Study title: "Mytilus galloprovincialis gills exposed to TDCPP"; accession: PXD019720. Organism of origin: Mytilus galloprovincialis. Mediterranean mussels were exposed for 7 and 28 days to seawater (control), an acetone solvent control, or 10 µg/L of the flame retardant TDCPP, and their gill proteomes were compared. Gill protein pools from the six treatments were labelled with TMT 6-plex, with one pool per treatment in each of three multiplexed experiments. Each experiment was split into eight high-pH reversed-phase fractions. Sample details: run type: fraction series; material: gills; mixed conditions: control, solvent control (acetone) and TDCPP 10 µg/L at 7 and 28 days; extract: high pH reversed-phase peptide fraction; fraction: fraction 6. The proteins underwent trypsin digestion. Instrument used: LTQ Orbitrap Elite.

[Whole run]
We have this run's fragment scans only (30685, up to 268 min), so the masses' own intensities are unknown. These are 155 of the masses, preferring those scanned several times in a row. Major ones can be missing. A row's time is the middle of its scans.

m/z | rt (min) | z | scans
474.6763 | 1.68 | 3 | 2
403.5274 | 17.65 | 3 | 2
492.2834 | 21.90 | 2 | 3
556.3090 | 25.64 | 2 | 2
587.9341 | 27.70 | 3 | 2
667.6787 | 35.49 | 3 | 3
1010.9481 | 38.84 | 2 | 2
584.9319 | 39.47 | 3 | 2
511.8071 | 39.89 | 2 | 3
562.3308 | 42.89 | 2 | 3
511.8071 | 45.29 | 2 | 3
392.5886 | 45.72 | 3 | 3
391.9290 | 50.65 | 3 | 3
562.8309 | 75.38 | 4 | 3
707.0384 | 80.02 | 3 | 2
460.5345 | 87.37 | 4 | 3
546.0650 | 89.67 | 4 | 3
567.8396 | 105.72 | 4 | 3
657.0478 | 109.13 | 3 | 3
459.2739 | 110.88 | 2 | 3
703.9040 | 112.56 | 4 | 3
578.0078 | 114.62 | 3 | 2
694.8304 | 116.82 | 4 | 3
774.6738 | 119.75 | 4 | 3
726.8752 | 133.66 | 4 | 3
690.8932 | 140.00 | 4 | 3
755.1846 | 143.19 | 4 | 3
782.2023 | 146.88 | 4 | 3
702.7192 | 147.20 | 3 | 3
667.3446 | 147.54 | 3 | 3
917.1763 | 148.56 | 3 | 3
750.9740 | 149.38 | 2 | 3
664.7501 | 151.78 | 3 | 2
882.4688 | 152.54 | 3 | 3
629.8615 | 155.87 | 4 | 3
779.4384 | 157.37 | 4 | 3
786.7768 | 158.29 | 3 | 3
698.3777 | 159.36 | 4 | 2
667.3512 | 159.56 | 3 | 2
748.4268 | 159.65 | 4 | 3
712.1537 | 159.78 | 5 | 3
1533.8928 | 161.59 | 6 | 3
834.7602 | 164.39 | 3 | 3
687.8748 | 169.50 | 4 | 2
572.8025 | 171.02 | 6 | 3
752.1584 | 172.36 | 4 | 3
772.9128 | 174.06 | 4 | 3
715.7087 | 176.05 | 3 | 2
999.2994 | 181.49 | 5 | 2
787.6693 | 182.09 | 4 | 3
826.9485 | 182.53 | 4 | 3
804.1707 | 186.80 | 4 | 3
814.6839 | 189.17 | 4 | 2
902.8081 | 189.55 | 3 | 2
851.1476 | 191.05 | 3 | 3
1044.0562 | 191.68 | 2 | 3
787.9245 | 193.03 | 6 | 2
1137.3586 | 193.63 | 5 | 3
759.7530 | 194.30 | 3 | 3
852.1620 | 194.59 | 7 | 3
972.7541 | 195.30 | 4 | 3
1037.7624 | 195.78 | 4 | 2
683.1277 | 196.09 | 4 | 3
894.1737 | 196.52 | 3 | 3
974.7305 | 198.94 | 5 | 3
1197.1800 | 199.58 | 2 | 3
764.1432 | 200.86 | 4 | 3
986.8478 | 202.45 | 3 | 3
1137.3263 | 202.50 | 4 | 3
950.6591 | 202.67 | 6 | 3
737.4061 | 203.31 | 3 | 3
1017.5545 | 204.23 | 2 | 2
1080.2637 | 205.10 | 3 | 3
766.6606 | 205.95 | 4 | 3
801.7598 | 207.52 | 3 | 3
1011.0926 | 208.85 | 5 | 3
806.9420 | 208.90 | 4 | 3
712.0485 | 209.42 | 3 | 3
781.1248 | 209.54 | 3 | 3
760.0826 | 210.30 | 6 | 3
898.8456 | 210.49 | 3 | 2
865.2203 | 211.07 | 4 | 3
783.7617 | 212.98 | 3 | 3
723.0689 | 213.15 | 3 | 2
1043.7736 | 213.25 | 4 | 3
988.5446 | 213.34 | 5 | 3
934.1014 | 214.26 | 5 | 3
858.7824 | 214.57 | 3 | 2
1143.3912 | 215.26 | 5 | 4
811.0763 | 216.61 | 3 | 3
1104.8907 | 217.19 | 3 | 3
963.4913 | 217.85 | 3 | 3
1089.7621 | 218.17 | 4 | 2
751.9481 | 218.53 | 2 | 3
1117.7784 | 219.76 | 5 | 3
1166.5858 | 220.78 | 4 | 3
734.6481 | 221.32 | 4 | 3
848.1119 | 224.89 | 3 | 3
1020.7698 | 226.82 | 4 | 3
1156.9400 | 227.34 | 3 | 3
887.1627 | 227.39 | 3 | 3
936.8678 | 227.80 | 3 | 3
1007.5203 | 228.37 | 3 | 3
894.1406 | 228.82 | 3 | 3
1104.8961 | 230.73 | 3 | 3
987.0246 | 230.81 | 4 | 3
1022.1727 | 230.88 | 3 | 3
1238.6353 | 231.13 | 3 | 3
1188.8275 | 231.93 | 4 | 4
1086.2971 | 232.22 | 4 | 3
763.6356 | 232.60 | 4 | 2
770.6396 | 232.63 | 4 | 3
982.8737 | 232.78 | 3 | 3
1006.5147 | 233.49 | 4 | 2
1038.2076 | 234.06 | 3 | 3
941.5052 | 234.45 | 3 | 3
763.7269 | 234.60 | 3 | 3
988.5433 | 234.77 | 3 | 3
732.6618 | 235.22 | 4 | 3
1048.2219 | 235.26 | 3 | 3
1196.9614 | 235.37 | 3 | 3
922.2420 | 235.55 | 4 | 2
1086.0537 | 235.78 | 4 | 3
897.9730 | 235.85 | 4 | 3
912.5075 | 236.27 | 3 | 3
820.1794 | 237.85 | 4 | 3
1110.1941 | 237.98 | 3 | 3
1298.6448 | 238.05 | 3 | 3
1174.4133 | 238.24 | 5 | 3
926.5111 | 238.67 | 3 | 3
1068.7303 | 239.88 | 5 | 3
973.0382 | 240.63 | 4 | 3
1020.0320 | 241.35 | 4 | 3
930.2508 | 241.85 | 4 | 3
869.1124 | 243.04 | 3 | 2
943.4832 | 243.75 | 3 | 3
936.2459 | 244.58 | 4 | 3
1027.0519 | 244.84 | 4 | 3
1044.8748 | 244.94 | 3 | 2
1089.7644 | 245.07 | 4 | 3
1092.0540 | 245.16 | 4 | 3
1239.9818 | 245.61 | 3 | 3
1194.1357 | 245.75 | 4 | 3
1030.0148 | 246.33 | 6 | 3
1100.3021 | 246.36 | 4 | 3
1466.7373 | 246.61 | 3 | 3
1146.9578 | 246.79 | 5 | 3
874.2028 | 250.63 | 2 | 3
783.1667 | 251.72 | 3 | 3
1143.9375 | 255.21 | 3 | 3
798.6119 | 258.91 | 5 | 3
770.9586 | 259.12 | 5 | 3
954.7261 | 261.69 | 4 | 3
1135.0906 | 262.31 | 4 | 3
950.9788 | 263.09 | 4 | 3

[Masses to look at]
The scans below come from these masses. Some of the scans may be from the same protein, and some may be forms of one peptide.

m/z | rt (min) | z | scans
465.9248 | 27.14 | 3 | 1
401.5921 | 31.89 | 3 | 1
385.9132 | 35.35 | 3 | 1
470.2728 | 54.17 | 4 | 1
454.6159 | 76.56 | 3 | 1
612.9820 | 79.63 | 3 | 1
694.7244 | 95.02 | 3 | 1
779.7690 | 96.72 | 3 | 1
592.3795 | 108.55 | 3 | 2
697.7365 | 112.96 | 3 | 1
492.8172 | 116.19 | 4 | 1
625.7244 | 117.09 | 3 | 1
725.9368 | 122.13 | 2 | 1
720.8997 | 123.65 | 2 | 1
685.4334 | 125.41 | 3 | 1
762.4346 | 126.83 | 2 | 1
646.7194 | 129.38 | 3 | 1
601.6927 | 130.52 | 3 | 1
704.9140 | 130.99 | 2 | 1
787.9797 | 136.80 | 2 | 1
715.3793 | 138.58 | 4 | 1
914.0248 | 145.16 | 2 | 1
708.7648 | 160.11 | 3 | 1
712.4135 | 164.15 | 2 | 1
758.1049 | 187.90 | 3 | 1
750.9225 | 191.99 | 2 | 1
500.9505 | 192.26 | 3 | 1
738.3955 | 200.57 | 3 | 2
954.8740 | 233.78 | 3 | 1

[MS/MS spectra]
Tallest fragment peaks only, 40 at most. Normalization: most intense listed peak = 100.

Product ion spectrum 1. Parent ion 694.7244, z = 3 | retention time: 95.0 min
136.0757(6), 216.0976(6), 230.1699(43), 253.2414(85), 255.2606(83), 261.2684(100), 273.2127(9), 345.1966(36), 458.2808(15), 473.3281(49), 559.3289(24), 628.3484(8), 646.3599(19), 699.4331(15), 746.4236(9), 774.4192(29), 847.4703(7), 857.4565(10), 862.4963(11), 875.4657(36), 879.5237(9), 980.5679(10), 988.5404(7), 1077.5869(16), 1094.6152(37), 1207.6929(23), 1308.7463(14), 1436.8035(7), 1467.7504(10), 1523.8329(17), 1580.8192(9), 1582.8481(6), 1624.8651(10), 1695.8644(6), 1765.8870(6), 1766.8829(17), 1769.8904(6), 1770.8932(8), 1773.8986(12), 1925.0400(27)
Peptide: (tmt)-DLTSQTINTYSRPK(tmt) (high, 99%)
Protein: LTD domain-containing protein (MGAL_10B025541, A0A8B6BUK4)
Marked peaks: Y immonium at 136.0757; int SQ at 216.0976; tag ion at 230.1699; b1 at 345.1966; b2 at 458.2808; y2 at 473.3281; b3 at 559.3289; b4-H2O at 628.3484; b4 at 646.3599; y4-NH3 at 699.4331; a5 at 746.4236; b5 at 774.4192; a6 at 847.4703; b6-H2O at 857.4565; y5-NH3 at 862.4963; b6 at 875.4657; y5 at 879.5237; y6 at 980.5679; b7 at 988.5404; y7-NH3 at 1077.5869; y7 at 1094.6152; y8 at 1207.6929; y9 at 1308.7463; y10 at 1436.8035; y11 at 1523.8329

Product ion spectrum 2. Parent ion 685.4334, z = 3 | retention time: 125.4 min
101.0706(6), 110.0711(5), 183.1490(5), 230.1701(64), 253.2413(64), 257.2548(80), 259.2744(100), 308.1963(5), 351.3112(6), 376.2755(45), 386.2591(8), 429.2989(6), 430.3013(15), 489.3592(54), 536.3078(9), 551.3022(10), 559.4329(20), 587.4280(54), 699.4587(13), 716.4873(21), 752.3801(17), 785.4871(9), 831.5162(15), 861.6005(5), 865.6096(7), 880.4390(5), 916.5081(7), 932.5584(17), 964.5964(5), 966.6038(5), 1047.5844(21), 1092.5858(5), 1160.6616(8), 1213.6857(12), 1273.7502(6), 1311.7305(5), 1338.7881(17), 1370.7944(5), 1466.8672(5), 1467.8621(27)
Peptide: (tmt)-K(tmt)PPLLDTDQVIK(tmt) (high, 99%)
Protein: Poly [ADP-ribose] polymerase (MGAL_10B060864, A0A8B6H758)
Marked peaks: Q immonium at 101.0706; tag ion at 230.1701; int PPL at 308.1963; y1 at 376.2755; y2 at 489.3592; int PPLLD at 536.3078; a1 at 559.4329; b1 at 587.4280; y4-NH3 at 699.4587; y4 at 716.4873; y5 at 831.5162; y6 at 932.5584; y7 at 1047.5844; y8 at 1160.6616; y9 at 1273.7502; b8 at 1338.7881; y10 at 1370.7944; b9 at 1466.8672; y11 at 1467.8621

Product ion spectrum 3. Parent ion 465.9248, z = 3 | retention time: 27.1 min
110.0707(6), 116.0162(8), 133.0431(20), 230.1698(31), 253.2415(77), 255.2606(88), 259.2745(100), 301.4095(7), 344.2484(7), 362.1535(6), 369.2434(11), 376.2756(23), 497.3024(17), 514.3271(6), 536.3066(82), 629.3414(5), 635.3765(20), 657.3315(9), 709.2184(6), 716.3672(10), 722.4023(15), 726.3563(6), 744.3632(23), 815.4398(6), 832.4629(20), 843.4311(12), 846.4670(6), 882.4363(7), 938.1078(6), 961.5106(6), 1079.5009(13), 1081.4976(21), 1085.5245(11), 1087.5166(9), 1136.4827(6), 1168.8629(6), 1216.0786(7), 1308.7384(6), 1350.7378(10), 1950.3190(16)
Peptide: (tmt)-RQC(cam)SVC(cam)K(tmt) (fairly high, 95%)
Protein: Oligosaccharyltransferase complex subunit gamma (MGAL_10B039783, A0A8B6DQT8)
Marked peaks: C(cam) immonium at 133.0431; tag ion at 230.1698; y1 at 376.2756; b2-NH3 at 497.3024; b2 at 514.3271; y2 at 536.3066; y3 at 635.3765; b3-NH3 at 657.3315; y4 at 722.4023; b4-NH3 at 744.3632; b5-NH3 at 843.4311; y5 at 882.4363

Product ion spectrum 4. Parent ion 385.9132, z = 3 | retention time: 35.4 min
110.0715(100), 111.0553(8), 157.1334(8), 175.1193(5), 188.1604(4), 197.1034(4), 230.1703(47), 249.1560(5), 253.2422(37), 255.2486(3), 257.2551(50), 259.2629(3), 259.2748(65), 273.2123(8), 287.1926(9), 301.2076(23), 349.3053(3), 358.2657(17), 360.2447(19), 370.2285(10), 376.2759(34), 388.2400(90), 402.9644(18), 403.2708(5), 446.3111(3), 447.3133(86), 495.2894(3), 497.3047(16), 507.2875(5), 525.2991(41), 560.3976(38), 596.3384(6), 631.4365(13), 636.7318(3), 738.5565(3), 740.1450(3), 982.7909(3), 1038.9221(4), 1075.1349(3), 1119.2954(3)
Peptide: (tmt)-ASHALAK(tmt) (high, 99%)
Protein: Uncharacterized protein (MGAL_10B080761, A0A8B6DKH9)
Marked peaks: H immonium at 110.0715; tag ion at 230.1703; a1 at 273.2123; b1 at 301.2076; y1-H2O at 358.2657; a2 at 360.2447; b2-H2O at 370.2285; y1 at 376.2759; b2 at 388.2400; y2 at 447.3133; a3 at 497.3047; b3-H2O at 507.2875; b3 at 525.2991; y3 at 560.3976; b4 at 596.3384; y4 at 631.4365

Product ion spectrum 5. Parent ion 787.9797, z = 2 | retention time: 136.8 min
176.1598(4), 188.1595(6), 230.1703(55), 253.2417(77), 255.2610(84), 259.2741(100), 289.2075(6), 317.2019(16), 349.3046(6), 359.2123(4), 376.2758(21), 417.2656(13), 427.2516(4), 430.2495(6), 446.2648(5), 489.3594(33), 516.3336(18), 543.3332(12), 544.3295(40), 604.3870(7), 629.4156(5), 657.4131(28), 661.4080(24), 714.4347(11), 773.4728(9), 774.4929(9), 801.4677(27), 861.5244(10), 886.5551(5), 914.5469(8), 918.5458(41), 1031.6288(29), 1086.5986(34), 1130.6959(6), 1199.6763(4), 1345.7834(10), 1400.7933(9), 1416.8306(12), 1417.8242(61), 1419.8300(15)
Peptide: (tmt)-SQVLGSIGDLK(tmt) (high, 99%)
Protein: LTD domain-containing protein (MGAL_10B025541, A0A8B6BUK4)
Marked peaks: tag ion at 230.1703; a1 at 289.2075; b1 at 317.2019; y1 at 376.2758; a2 at 417.2656; b2-H2O at 427.2516; y2 at 489.3594; a3 at 516.3336; b3 at 544.3295; y3 at 604.3870; a4 at 629.4156; b4 at 657.4131; y4 at 661.4080; b5 at 714.4347; a6 at 773.4728; y5 at 774.4929; b6 at 801.4677; y6 at 861.5244; a7 at 886.5551; b7 at 914.5469; y7 at 918.5458; y8 at 1031.6288; b9 at 1086.5986; y9 at 1130.6959; b10 at 1199.6763

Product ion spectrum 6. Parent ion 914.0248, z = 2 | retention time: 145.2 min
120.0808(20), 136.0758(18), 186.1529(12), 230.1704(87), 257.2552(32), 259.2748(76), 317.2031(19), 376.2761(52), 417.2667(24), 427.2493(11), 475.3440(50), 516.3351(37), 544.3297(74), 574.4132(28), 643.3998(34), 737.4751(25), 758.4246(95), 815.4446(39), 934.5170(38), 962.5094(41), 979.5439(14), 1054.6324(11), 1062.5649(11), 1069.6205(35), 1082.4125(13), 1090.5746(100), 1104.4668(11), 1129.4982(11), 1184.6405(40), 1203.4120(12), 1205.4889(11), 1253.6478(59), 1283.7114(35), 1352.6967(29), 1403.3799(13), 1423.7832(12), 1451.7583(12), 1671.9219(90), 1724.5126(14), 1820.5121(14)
Peptide: (tmt)-SQVVN(deam)GFQYVVK(tmt) (high, 99%)
Protein: Cystatin domain-containing protein (MGAL_10B015575, A0A8B6FV87)
Marked peaks: F immonium at 120.0808; Y immonium at 136.0758; tag ion at 230.1704; b1 at 317.2031; y1 at 376.2761; a2 at 417.2667; b2-H2O at 427.2493; y2 at 475.3440; a3 at 516.3351; b3 at 544.3297; y3 at 574.4132; b4 at 643.3998; y4 at 737.4751; b5 at 758.4246; b6 at 815.4446; a7 at 934.5170; b7 at 962.5094; y7 at 1069.6205; b8 at 1090.5746; y8 at 1184.6405; b9 at 1253.6478; y9 at 1283.7114; b10 at 1352.6967; a11 at 1423.7832; b11 at 1451.7583

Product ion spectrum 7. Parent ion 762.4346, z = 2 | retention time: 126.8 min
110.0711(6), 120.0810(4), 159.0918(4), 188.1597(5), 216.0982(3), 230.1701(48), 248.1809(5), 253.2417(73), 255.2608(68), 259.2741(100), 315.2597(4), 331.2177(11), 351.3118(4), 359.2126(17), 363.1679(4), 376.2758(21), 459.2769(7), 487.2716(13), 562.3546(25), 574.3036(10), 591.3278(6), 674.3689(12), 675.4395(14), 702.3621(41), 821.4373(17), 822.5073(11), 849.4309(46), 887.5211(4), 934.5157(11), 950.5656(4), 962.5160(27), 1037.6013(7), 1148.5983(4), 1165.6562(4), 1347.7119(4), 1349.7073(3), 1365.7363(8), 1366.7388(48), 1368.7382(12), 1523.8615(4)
Peptide: (tmt)-EQSQFIWK(tmt) (high, 99%)
Protein: Poly [ADP-ribose] polymerase (MGAL_10B060864, A0A8B6H758)
Marked peaks: F immonium at 120.0810; W immonium at 159.0918; tag ion at 230.1701; a1 at 331.2177; b1 at 359.2126; int SQF at 363.1679; y1 at 376.2758; a2 at 459.2769; b2 at 487.2716; y2 at 562.3546; b3 at 574.3036; a4 at 674.3689; y3 at 675.4395; b4 at 702.3621; a5 at 821.4373; y4 at 822.5073; b5 at 849.4309; a6 at 934.5157; y5 at 950.5656; b6 at 962.5160; y6 at 1037.6013; b7 at 1148.5983; y7 at 1165.6562; p at 1523.8615

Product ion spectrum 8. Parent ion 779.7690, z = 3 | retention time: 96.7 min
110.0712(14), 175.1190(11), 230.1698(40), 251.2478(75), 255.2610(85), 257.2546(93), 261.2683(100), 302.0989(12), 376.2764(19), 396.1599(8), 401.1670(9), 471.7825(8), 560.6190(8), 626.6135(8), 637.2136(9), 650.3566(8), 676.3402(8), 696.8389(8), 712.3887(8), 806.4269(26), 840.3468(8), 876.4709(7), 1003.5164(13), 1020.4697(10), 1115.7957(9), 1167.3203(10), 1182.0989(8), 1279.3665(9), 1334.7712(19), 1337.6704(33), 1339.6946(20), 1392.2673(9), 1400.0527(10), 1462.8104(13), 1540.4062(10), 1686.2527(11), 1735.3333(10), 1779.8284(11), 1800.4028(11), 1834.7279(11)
Peptide: (ac)-TDK(tmt)TSAQAQQK(tmt)FTNLR (fairly high, 90%)
Protein: Centrosomal protein CEP135 (MGAL_10B079780, A0A8B6DNA3)
Marked peaks: y1 at 175.1190; tag ion at 230.1698; y5 at 650.3566; b7 at 1003.5164; y9 at 1334.7712; y10 at 1462.8104

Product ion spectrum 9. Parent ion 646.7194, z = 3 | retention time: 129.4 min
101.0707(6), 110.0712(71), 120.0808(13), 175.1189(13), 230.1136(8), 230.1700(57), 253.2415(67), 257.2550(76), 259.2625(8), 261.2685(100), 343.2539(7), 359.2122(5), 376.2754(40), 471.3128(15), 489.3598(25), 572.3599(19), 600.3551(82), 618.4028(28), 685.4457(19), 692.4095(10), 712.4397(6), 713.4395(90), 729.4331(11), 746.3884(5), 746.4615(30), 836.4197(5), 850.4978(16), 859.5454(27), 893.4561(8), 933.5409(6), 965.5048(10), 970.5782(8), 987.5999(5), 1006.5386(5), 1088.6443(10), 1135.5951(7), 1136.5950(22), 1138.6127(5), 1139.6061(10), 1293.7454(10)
Peptide: (tmt)-LQELHTQLQELK(tmt) (high, 99%)
Protein: Spectrin beta (MGAL_10B013997, A0A8B6ERW8)
Marked peaks: Q immonium at 101.0707; H immonium at 110.0712; int TQ at 230.1136; tag ion at 230.1700; b1 at 343.2539; y1 at 376.2754; b2 at 471.3128; y2 at 489.3598; a3 at 572.3599; b3 at 600.3551; y3 at 618.4028; a4 at 685.4457; b4 at 713.4395; y4-NH3 at 729.4331; y4 at 746.4615; b5 at 850.4978; y5 at 859.5454; b6-H2O at 933.5409; y6-NH3 at 970.5782; y6 at 987.5999; y7 at 1088.6443

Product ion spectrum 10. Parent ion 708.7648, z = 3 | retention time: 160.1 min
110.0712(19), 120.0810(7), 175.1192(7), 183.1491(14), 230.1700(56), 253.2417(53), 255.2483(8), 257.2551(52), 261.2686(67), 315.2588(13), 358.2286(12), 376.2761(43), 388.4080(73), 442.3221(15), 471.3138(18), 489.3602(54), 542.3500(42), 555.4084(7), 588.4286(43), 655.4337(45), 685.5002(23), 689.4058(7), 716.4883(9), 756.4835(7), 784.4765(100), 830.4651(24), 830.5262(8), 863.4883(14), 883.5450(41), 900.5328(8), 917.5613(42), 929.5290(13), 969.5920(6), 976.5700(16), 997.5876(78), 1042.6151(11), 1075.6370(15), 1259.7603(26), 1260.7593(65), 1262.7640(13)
Peptide: (tmt)-QIAIEVNPISNQVLK(tmt) (high, 99%)
Protein: adenosine deaminase (MGAL_10B091902, A0A8B6DHM3)
Marked peaks: tag ion at 230.1700; b1 at 358.2286; y1 at 376.2761; b2 at 471.3138; y2 at 489.3602; b3 at 542.3500; y3 at 588.4286; b4 at 655.4337; y4 at 716.4883; a5 at 756.4835; b5 at 784.4765; y5 at 830.5262; b6 at 883.5450; y6-NH3 at 900.5328; y6 at 917.5613; a7 at 969.5920; b7 at 997.5876

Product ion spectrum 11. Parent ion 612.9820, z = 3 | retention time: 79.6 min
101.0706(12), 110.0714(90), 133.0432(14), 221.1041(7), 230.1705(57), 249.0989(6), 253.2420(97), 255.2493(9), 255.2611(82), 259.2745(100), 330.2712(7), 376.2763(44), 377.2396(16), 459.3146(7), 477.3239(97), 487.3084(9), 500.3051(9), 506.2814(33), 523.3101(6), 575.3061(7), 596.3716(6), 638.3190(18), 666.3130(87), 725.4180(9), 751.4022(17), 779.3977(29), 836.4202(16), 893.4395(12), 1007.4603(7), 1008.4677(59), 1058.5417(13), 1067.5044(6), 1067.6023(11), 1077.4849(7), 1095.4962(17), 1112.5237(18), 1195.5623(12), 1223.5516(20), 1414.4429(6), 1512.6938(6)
Peptide: (tmt)-FEC(cam)IGGDSQHTK(tmt) (high, 99%)
Protein: Cation-dependent mannose-6-phosphate receptor (MGAL_10B022911, A0A8B6E012)
Marked peaks: Q immonium at 101.0706; H immonium at 110.0714; C(cam) immonium at 133.0432; tag ion at 230.1705; y1 at 376.2763; b1 at 377.2396; y2-H2O at 459.3146; y2 at 477.3239; b2 at 506.2814; y3-H2O at 596.3716; a3 at 638.3190; b3 at 666.3130; y4-NH3 at 725.4180; a4 at 751.4022; b4 at 779.3977; b5 at 836.4202; b6 at 893.4395; b7 at 1008.4677; y8 at 1058.5417; a8 at 1067.5044; b8-H2O at 1077.4849; b8 at 1095.4962; a9 at 1195.5623; b9 at 1223.5516

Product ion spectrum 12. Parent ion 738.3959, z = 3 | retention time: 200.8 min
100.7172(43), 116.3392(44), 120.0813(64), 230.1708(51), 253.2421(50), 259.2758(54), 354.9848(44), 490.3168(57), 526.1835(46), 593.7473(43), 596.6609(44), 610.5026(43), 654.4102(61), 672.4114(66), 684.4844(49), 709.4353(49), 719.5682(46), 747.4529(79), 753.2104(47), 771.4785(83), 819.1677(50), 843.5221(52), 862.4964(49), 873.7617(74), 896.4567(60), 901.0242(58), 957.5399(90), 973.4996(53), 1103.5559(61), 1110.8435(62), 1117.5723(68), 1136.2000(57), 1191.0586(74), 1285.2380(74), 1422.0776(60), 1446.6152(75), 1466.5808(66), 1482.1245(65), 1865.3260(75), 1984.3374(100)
Peptide: (tmt)-LLDTVADC(cam)MAFGSLNK(tmt) (fairly high, 90%)
Protein: Poly [ADP-ribose] polymerase (MGAL_10B060864, A0A8B6H758)
Marked peaks: F immonium at 120.0813; tag ion at 230.1708; y2 at 490.3168; b4 at 672.4114; y5 at 747.4529; b5 at 771.4785; b7 at 957.5399; b8 at 1117.5723

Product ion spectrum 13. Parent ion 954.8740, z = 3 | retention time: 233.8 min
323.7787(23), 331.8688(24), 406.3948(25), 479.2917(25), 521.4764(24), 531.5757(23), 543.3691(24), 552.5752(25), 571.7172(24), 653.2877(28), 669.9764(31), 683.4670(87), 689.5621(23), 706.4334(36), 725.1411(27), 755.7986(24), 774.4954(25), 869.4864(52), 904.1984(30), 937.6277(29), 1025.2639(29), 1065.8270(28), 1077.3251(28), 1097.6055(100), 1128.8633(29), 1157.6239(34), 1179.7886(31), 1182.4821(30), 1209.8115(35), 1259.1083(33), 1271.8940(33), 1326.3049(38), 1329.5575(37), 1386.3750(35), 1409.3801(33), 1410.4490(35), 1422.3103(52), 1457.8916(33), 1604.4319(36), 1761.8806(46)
Peptide: (tmt)-SLLYYIDPLLYPQQQN(deam)PPIK(tmt) (low, 40%); or (tmt)-SLLYYIDPLLYPQQ(deam)QNPPIK(tmt) (very low, 5%); or (tmt)-SLLYYIDPLLYPQQQ(deam)NPPIK(tmt) (very low, 5%); or (tmt)-SLLYYIDPLLYPQ(deam)QQNPPIK(tmt) (very low, 5%)
Protein: adenosine deaminase (MGAL_10B091902, A0A8B6DHM3), if the peptide is right
Marked peaks (top candidate): b3 at 543.3691; y4 at 683.4670; b4 at 706.4334; b5 at 869.4864; b7 at 1097.6055

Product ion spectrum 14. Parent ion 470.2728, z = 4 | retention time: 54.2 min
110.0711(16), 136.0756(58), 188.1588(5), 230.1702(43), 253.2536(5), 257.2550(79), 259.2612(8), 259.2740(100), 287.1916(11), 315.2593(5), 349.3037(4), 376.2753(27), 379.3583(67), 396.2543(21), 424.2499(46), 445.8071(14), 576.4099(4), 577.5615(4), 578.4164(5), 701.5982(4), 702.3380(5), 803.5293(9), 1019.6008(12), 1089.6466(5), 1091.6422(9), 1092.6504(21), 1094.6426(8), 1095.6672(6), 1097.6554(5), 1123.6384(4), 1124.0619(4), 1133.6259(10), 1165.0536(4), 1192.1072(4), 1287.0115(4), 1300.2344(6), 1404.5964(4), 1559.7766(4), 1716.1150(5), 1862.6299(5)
Peptide: (tmt)-GHYDSENIK(tmt)K(tmt) (medium, 70%)
Protein: Spectrin beta (MGAL_10B013997, A0A8B6ERW8), if the peptide is right
Marked peaks: H immonium at 110.0711; Y immonium at 136.0756; tag ion at 230.1702; b1 at 287.1916; y1 at 376.2753; a2 at 396.2543; b2 at 424.2499; b4 at 702.3380

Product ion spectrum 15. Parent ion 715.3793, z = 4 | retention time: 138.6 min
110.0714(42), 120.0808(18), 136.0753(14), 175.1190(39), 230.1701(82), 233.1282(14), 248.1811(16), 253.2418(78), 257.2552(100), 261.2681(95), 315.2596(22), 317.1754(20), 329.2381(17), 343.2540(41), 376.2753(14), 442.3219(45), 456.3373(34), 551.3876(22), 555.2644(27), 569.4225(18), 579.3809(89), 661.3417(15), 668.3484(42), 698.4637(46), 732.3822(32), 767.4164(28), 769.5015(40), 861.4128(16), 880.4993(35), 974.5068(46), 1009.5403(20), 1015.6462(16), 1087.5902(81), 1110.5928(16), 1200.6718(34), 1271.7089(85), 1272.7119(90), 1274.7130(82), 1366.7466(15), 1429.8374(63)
Peptide: (tmt)-VIHPYGGWLNPGNNTELVLHQDR (high, 99%)
Protein: Lectin (MGAL_10B042029, A0A8B6BXA6)
Marked peaks: H immonium at 110.0714; Y immonium at 136.0753; y1 at 175.1190; tag ion at 230.1701; b1 at 329.2381; b2 at 442.3219; a3 at 551.3876; y4 at 555.2644; b3 at 579.3809; y5 at 668.3484; y6 at 767.4164; y7 at 880.4993; y8 at 1009.5403; y9 at 1110.5928; b10 at 1366.7466

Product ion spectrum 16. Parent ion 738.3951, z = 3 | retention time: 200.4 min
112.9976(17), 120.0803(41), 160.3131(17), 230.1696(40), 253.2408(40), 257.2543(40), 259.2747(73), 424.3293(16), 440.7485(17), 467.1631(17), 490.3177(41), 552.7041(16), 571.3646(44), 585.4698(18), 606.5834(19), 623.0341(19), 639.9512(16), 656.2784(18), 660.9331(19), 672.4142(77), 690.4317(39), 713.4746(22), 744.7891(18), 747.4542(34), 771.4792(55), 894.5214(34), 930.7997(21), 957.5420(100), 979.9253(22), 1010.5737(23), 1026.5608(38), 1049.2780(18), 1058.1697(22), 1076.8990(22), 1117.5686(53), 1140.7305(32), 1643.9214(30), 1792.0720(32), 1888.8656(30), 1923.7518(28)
The same precursor as scan 12 and at about the same time. Shared peaks include scan 12's b4, b5, b7, b8, y2 and y5.
Peptide: (tmt)-LLDTVADC(cam)MAFGSLNK(tmt) (high, 99%)
Protein: Poly [ADP-ribose] polymerase (MGAL_10B060864, A0A8B6H758)
Marked peaks: F immonium at 120.0803; tag ion at 230.1696; y2 at 490.3177; b3 at 571.3646; b4 at 672.4142; y4 at 690.4317; y5 at 747.4542; b5 at 771.4792; y6 at 894.5214; b7 at 957.5420; b8 at 1117.5686

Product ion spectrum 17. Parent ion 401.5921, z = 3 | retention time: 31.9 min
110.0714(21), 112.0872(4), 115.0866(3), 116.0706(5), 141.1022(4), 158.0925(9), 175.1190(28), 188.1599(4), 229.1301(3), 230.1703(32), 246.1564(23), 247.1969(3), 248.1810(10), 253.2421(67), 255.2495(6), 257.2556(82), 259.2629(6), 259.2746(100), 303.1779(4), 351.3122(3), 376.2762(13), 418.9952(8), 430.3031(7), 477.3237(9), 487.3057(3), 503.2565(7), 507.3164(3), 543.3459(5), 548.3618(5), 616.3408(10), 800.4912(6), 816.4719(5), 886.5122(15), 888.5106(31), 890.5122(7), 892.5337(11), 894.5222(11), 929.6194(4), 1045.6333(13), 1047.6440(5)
Peptide: (tmt)-K(tmt)TIS(-h2o)SAR (very low, 25%); or (tmt)-K(tmt)T(-h2o)ISSAR (very low, 10%)
The fragments leave the site open.
Protein: Centrosomal protein CEP135 (MGAL_10B079780, A0A8B6DNA3), if the peptide is right
Marked peaks (top candidate): R-NH3 immonium at 112.0872; y1-NH3 at 158.0925; y1 at 175.1190; y2-NH3 at 229.1301; tag ion at 230.1703; y2 at 246.1564; y6 at 616.3408

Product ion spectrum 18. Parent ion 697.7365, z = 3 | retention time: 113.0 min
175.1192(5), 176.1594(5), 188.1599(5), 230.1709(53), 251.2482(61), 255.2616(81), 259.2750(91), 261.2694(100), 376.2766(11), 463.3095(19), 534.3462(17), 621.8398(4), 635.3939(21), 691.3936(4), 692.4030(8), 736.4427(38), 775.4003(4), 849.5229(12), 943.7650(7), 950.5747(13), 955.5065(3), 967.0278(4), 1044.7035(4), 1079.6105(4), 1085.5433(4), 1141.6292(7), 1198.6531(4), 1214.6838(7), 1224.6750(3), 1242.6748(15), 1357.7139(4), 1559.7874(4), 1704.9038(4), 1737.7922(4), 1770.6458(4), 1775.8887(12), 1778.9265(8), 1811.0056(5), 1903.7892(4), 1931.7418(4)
Peptide: (tmt)-FK(tmt)DYETITTASK(tmt) (high, 99%)
Protein: Lamin-B receptor (MGAL_10B054369, A0A8B6E3K1)
Marked peaks: tag ion at 230.1709; y1 at 376.2766; y2 at 463.3095; y3 at 534.3462; b6²⁺ at 621.8398; y4 at 635.3939; y5 at 736.4427; b3 at 849.5229; y7 at 950.5747; y8 at 1079.6105; b5 at 1141.6292; a6 at 1214.6838; b6-H2O at 1224.6750; b6 at 1242.6748; y10 at 1357.7139

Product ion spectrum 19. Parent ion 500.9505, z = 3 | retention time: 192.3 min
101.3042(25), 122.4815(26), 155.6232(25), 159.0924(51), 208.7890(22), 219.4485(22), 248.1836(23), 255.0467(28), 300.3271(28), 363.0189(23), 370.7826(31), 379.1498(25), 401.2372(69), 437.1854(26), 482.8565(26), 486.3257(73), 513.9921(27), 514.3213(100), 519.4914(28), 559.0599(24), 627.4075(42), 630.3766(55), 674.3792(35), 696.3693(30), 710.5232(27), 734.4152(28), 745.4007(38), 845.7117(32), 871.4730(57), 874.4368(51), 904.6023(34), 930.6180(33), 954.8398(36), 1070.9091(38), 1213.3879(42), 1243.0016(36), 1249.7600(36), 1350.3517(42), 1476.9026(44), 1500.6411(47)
Peptide: (tmt)-GNILEDWLVGR (high, 99%)
Protein: Lamin-B receptor (MGAL_10B054369, A0A8B6E3K1)
Marked peaks: W immonium at 159.0924; b2 at 401.2372; a3 at 486.3257; b3 at 514.3213; b4 at 627.4075; y5 at 630.3766; y6 at 745.4007; b6 at 871.4730; y7 at 874.4368

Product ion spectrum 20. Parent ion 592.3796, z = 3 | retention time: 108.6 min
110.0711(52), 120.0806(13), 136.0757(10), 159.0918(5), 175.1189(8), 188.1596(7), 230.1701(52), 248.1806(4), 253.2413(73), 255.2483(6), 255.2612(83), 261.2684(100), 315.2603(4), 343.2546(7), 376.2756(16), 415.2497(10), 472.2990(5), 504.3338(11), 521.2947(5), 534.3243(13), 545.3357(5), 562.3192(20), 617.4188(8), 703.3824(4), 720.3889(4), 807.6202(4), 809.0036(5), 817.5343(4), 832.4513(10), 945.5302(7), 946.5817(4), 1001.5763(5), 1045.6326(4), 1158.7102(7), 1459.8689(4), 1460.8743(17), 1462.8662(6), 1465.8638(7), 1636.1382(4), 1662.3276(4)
Peptide: (tmt)-LEK(tmt)ESILQK(tmt) (fairly high, 90%)
Protein: Uncharacterized protein (MGAL_10B072073, A0A8B6EVW3)
Marked peaks: tag ion at 230.1701; a1 at 315.2603; b1 at 343.2546; y1 at 376.2756; b2 at 472.2990; y2 at 504.3338; y3 at 617.4188; y5 at 817.5343; y6 at 946.5817; b5 at 1045.6326; b6 at 1158.7102

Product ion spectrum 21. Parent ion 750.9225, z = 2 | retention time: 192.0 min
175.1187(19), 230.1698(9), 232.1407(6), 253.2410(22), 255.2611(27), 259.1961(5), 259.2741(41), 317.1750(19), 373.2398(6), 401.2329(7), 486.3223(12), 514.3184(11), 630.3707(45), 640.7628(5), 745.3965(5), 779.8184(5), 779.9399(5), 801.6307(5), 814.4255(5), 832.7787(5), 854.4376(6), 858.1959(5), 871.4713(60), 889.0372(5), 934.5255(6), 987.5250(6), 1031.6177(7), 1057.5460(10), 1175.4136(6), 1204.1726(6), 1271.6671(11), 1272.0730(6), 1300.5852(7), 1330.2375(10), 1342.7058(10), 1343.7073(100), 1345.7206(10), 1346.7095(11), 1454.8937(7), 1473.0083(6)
The same neutral mass as scan 19, at another charge and at about the same time. The peaks in common include scan 19's b2, b3, b6, y5 and y6.
Peptide: (tmt)-GNILEDWLVGR (high, 99%)
Protein: Lamin-B receptor (MGAL_10B054369, A0A8B6E3K1)
Marked peaks: y1 at 175.1187; tag ion at 230.1698; y2 at 232.1407; a1 at 259.1961; a2 at 373.2398; b2 at 401.2329; a3 at 486.3223; b3 at 514.3184; y5 at 630.3707; y6 at 745.3965; b6-NH3 at 854.4376; b6 at 871.4713; y8 at 987.5250; b7 at 1057.5460

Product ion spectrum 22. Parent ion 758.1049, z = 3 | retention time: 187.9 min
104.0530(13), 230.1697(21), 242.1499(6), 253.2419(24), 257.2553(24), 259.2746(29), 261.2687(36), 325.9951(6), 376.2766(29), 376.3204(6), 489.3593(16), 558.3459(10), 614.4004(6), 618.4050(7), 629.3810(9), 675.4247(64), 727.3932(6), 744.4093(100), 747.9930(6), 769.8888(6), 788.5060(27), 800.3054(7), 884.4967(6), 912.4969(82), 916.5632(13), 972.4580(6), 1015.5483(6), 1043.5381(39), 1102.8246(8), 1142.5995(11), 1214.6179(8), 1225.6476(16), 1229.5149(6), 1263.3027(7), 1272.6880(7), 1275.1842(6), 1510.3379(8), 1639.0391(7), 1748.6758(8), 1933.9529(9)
Peptide: (tmt)-ITNADPAMVTIQLGELK(tmt) (high, 99%)
Protein: Winged helix-turn-helix domain-containing protein (MGAL_10B088903, A0A8B6G020)
Marked peaks: M immonium at 104.0530; tag ion at 230.1697; int IQ at 242.1499; y1 at 376.2766; y2 at 489.3593; b3 at 558.3459; y3 at 618.4050; b4 at 629.3810; y4 at 675.4247; b5 at 744.4093; y5 at 788.5060; a7 at 884.4967; b7 at 912.4969; y6 at 916.5632; a8 at 1015.5483; b8 at 1043.5381; b9 at 1142.5995; b10-H2O at 1225.6476

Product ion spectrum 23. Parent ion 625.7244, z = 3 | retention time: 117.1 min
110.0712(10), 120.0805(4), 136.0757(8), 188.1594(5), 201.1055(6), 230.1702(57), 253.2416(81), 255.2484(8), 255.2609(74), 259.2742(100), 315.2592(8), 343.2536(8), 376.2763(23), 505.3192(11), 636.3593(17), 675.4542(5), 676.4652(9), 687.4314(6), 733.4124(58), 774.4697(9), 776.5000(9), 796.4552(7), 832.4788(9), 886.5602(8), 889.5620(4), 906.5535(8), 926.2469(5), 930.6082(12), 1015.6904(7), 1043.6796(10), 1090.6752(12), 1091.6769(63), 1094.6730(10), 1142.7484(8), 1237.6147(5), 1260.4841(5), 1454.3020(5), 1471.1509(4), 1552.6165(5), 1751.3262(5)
Peptide: (tmt)-LK(tmt)TEIVPMEK(tmt) (high, 99%)
Protein: Poly [ADP-ribose] polymerase (MGAL_10B060864, A0A8B6H758)
Marked peaks: tag ion at 230.1702; a1 at 315.2592; b1 at 343.2536; y1 at 376.2763; y2 at 505.3192; y3 at 636.3593; y4 at 733.4124; y5 at 832.4788; b4 at 930.6082; a5 at 1015.6904; b5 at 1043.6796; b6 at 1142.7484

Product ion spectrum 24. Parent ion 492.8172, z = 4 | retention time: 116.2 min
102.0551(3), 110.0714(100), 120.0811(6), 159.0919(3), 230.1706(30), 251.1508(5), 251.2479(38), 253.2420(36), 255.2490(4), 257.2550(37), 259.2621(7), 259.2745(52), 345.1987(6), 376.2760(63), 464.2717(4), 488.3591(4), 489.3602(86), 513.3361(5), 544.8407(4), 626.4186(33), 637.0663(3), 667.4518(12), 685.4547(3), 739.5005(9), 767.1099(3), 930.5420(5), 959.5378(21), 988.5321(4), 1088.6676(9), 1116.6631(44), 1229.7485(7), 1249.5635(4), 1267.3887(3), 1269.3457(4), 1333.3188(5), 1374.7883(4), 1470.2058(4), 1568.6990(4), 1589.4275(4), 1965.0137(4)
Peptide: (tmt)-TK(tmt)IEGEILHLK(tmt) (fairly high, 85%)
Protein: Uncharacterized protein (MGAL_10B065112, A0A8B6FZZ5)
Marked peaks: E immonium at 102.0551; H immonium at 110.0714; tag ion at 230.1706; int LH at 251.1508; y1 at 376.2760; y2 at 489.3602; y3 at 626.4186; y4 at 739.5005; a6 at 1088.6676; b6 at 1116.6631; b7 at 1229.7485

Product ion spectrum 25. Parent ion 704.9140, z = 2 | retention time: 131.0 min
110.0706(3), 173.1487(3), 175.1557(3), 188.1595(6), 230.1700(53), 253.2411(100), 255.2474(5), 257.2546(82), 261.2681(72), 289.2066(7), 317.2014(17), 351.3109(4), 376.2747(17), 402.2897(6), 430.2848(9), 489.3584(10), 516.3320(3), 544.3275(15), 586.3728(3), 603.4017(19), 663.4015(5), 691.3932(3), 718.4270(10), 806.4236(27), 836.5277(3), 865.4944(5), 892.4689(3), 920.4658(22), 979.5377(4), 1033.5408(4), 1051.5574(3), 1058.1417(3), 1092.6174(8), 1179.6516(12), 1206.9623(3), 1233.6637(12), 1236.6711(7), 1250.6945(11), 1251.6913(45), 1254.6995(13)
Peptide: (tmt)-SLNFDNLK(tmt) (high, 99%)
Protein: Uncharacterized protein (AM593_04984, A0A3R5Q1G5)
Marked peaks: tag ion at 230.1700; a1 at 289.2066; b1 at 317.2014; y1 at 376.2747; a2 at 402.2897; b2 at 430.2848; y2 at 489.3584; a3 at 516.3320; b3 at 544.3275; y3-NH3 at 586.3728; y3 at 603.4017; a4 at 663.4015; b4 at 691.3932; y4 at 718.4270; b5 at 806.4236; y5 at 865.4944; a6 at 892.4689; b6 at 920.4658; y6 at 979.5377; b7 at 1033.5408; y7 at 1092.6174

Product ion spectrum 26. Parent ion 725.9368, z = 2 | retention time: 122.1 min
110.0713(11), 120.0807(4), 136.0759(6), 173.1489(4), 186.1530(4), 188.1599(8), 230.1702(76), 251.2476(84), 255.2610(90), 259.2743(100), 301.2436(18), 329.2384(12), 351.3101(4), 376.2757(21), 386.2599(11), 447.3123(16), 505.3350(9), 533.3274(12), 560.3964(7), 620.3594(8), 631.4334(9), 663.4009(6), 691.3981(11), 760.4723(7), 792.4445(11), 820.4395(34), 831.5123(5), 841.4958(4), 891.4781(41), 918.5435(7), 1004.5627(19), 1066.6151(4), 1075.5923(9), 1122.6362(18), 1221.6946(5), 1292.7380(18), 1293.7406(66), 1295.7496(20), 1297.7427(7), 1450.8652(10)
Peptide: (tmt)-VGFSAEAIAK(tmt) (high, 99%)
Protein: Oligosaccharyltransferase complex subunit gamma (MGAL_10B039783, A0A8B6DQT8)
Marked peaks: F immonium at 120.0807; tag ion at 230.1702; a1 at 301.2436; b1 at 329.2384; y1 at 376.2757; b2 at 386.2599; y2 at 447.3123; a3 at 505.3350; b3 at 533.3274; y3 at 560.3964; b4 at 620.3594; y4 at 631.4334; a5 at 663.4009; b5 at 691.3981; y5 at 760.4723; a6 at 792.4445; b6 at 820.4395; y6 at 831.5123; b7 at 891.4781; y7 at 918.5435; b8 at 1004.5627; b9 at 1075.5923; y9 at 1122.6362; p at 1450.8652

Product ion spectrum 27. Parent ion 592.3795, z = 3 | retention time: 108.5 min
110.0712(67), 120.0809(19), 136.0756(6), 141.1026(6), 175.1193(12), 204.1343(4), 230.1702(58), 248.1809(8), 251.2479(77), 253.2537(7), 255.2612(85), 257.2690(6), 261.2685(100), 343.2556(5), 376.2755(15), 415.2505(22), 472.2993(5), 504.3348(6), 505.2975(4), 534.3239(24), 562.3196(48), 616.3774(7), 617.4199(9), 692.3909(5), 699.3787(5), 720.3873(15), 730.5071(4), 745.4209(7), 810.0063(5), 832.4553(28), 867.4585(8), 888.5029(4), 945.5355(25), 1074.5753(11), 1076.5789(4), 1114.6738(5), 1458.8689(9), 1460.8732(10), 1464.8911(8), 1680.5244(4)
Same precursor as scan 20 and at about the same time. The peaks in common include scan 20's b1, b2, y1, y2 and y3.
Peptide: (tmt)-LEK(tmt)ESILQK(tmt) (fairly high, 90%)
Protein: Uncharacterized protein (MGAL_10B072073, A0A8B6EVW3)
Marked peaks: tag ion at 230.1702; b1 at 343.2556; y1 at 376.2755; b2 at 472.2993; y2 at 504.3348; y3 at 617.4199; y4 at 730.5071

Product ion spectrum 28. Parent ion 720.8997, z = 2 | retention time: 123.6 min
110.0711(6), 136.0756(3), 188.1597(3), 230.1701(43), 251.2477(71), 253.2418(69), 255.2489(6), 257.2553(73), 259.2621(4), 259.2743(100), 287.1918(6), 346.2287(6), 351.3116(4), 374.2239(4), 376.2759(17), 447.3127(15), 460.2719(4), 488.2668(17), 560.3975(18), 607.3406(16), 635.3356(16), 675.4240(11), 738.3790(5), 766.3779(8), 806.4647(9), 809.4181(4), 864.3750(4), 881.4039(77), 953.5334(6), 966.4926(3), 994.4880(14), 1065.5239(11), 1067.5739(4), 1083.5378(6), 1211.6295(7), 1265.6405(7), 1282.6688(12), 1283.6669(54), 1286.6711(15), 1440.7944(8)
Peptide: (tmt)-GSNFMDIAK(tmt) (high, 99%)
Protein: Solute carrier family 25 (Mitochondrial phosphate transporter), member 3 (MGAL_10B006256, A0A8B6FIW7)
Marked peaks: tag ion at 230.1701; b1 at 287.1918; a2 at 346.2287; b2 at 374.2239; y1 at 376.2759; y2 at 447.3127; a3 at 460.2719; b3 at 488.2668; y3 at 560.3975; a4 at 607.3406; b4 at 635.3356; y4 at 675.4240; a5 at 738.3790; b5 at 766.3779; y5 at 806.4647; b6-NH3 at 864.3750; b6 at 881.4039; y6 at 953.5334; a7 at 966.4926; b7 at 994.4880; b8 at 1065.5239; y7 at 1067.5739; p at 1440.7944

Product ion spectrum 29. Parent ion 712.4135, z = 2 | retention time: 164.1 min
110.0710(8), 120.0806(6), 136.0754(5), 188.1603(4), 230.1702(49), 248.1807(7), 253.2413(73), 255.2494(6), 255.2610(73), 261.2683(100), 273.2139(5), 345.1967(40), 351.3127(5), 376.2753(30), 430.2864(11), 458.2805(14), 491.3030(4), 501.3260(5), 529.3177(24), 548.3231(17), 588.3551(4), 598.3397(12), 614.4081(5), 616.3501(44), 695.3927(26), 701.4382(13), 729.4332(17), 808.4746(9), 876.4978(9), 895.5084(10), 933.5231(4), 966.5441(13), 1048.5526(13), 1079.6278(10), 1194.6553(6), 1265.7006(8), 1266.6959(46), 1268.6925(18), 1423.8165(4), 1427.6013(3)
Peptide: (tmt)-DLASIFGDK(tmt) (high, 99%)
Protein: mitogen-activated protein kinase kinase (MGAL_10B007939, A0A8B6CWY2)
Marked peaks: F immonium at 120.0806; tag ion at 230.1702; b1 at 345.1967; y1 at 376.2753; a2 at 430.2864; b2 at 458.2805; y2 at 491.3030; a3 at 501.3260; b3 at 529.3177; y3 at 548.3231; a4 at 588.3551; b4-H2O at 598.3397; b4 at 616.3501; y4 at 695.3927; a5 at 701.4382; b5 at 729.4332; y5 at 808.4746; b6 at 876.4978; y6 at 895.5084; b7 at 933.5231; y7 at 966.5441; b8 at 1048.5526; y8 at 1079.6278; p at 1423.8165

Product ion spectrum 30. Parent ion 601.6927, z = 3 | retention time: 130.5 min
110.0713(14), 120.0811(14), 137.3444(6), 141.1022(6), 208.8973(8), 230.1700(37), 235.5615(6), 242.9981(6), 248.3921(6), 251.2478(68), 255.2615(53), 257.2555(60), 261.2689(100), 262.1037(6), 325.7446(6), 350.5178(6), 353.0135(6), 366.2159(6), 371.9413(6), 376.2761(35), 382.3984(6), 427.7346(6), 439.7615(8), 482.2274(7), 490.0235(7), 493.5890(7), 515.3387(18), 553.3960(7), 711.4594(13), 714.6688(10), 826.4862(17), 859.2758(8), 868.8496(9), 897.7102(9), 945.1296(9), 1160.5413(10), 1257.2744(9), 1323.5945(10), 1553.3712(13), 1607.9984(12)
Peptide: (tmt)-LTAPVDVSSNTLK(tmt) (medium, 80%)
Protein: LTD domain-containing protein (MGAL_10B025541, A0A8B6BUK4), if the peptide is right
Marked peaks: tag ion at 230.1700; y1 at 376.2761; y6²⁺ at 439.7615; b3 at 515.3387; b5 at 711.4594; b6 at 826.4862

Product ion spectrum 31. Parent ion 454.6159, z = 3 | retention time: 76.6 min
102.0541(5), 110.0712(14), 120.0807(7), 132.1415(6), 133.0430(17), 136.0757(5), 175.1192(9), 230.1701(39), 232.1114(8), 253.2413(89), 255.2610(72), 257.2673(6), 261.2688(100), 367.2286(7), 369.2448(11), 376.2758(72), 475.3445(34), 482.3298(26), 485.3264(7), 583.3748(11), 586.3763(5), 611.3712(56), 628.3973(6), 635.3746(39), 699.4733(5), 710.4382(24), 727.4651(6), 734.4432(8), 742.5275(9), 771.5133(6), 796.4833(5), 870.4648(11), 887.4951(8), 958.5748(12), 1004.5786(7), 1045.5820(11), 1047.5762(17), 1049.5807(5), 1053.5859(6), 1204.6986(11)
Peptide: (tmt)-RLEVC(cam)VK(tmt) (high, 99%)
Protein: Uncharacterized protein (MGAL_10B065112, A0A8B6FZZ5)
Marked peaks: E immonium at 102.0541; C(cam) immonium at 133.0430; tag ion at 230.1701; y1 at 376.2758; y2 at 475.3445; b2-NH3 at 482.3298; b3-NH3 at 611.3712; b3 at 628.3973; y3 at 635.3746; a4 at 699.4733; b4-NH3 at 710.4382; b4 at 727.4651; y4 at 734.4432; b5-NH3 at 870.4648; b5 at 887.4951

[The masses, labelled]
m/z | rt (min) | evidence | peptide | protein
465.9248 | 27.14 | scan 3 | (tmt)-RQC(cam)SVC(cam)K(tmt) | Oligosaccharyltransferase complex subunit gamma (A0A8B6DQT8)
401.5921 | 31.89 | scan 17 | (tmt)-K(tmt)TIS(-h2o)SAR (only a guess) | Centrosomal protein CEP135 (A0A8B6DNA3), if the peptide is right
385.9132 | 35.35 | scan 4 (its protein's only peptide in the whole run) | (tmt)-ASHALAK(tmt) | Uncharacterized protein (A0A8B6DKH9) (rests on one peptide)
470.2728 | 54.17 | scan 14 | (tmt)-GHYDSENIK(tmt)K(tmt) (uncertain) | Spectrin beta (A0A8B6ERW8), if the peptide is right
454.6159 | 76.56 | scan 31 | (tmt)-RLEVC(cam)VK(tmt) | Uncharacterized protein (A0A8B6FZZ5)
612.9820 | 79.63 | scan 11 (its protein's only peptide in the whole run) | (tmt)-FEC(cam)IGGDSQHTK(tmt) | Cation-dependent mannose-6-phosphate receptor (A0A8B6E012) (rests on one peptide)
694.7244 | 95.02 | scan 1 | (tmt)-DLTSQTINTYSRPK(tmt) | LTD domain-containing protein (A0A8B6BUK4)
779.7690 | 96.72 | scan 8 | (ac)-TDK(tmt)TSAQAQQK(tmt)FTNLR | Centrosomal protein CEP135 (A0A8B6DNA3)
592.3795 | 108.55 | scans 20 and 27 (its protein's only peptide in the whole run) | (tmt)-LEK(tmt)ESILQK(tmt) | Uncharacterized protein (A0A8B6EVW3) (rests on one peptide)
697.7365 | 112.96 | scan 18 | (tmt)-FK(tmt)DYETITTASK(tmt) | Lamin-B receptor (A0A8B6E3K1)
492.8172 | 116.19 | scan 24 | (tmt)-TK(tmt)IEGEILHLK(tmt) | Uncharacterized protein (A0A8B6FZZ5)
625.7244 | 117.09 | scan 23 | (tmt)-LK(tmt)TEIVPMEK(tmt) | Poly [ADP-ribose] polymerase (A0A8B6H758)
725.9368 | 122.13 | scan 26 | (tmt)-VGFSAEAIAK(tmt) | Oligosaccharyltransferase complex subunit gamma (A0A8B6DQT8)
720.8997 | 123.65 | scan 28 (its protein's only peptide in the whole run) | (tmt)-GSNFMDIAK(tmt) | Solute carrier family 25 (Mitochondrial phosphate transporter), member 3 (A0A8B6FIW7) (rests on one peptide)
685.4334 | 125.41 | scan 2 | (tmt)-K(tmt)PPLLDTDQVIK(tmt) | Poly [ADP-ribose] polymerase (A0A8B6H758)
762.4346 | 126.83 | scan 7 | (tmt)-EQSQFIWK(tmt) | Poly [ADP-ribose] polymerase (A0A8B6H758)
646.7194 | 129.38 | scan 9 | (tmt)-LQELHTQLQELK(tmt) | Spectrin beta (A0A8B6ERW8)
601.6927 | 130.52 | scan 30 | (tmt)-LTAPVDVSSNTLK(tmt) (uncertain) | LTD domain-containing protein (A0A8B6BUK4), if the peptide is right
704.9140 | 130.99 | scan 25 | (tmt)-SLNFDNLK(tmt) | Uncharacterized protein (A0A3R5Q1G5)
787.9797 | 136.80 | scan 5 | (tmt)-SQVLGSIGDLK(tmt) | LTD domain-containing protein (A0A8B6BUK4)
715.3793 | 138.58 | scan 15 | (tmt)-VIHPYGGWLNPGNNTELVLHQDR | Lectin (A0A8B6BXA6)
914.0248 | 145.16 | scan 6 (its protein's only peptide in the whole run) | (tmt)-SQVVN(deam)GFQYVVK(tmt) | Cystatin domain-containing protein (A0A8B6FV87) (rests on one peptide)
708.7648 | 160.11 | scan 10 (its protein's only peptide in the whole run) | (tmt)-QIAIEVNPISNQVLK(tmt) | adenosine deaminase (A0A8B6DHM3) (rests on one peptide)
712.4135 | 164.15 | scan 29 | (tmt)-DLASIFGDK(tmt) | mitogen-activated protein kinase kinase (A0A8B6CWY2)
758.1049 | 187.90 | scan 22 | (tmt)-ITNADPAMVTIQLGELK(tmt) | Winged helix-turn-helix domain-containing protein (A0A8B6G020)
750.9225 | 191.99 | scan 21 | (tmt)-GNILEDWLVGR | Lamin-B receptor (A0A8B6E3K1)
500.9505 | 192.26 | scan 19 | (tmt)-GNILEDWLVGR | Lamin-B receptor (A0A8B6E3K1)
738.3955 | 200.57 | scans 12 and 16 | (tmt)-LLDTVADC(cam)MAFGSLNK(tmt) | Poly [ADP-ribose] polymerase (A0A8B6H758)
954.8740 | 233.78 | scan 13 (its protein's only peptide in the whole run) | (tmt)-SLLYYIDPLLYPQQQN(deam)PPIK(tmt) (only a guess) | adenosine deaminase (A0A8B6DHM3), if the peptide is right (rests on one peptide)

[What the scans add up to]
- Scans 1 and 5: 2 peptides of LTD domain-containing protein (MGAL_10B025541, A0A8B6BUK4). These scans cover residues 502-512 and 763-776 of its 1108 residues. Scan 30 may belong here too.
- Scans 2, 7, 12, 16 and 23: 4 peptides of Poly [ADP-ribose] polymerase (MGAL_10B060864, A0A8B6H758). These scans cover residues 227-234, 266-281, 725-736 and 772-781 of its 988 residues.
- Scans 3 and 26: 2 peptides of Oligosaccharyltransferase complex subunit gamma (MGAL_10B039783, A0A8B6DQT8). These scans cover residues 85-91 and 159-168 of its 335 residues.
- Scans 18, 19 and 21: 2 peptides of Lamin-B receptor (MGAL_10B054369, A0A8B6E3K1). These scans cover residues 127-137 and 281-292 of its 323 residues.
- Scans 24 and 31: 2 peptides of Uncharacterized protein (MGAL_10B065112, A0A8B6FZZ5). These scans cover residues 247-257 and 607-613 of its 1537 residues.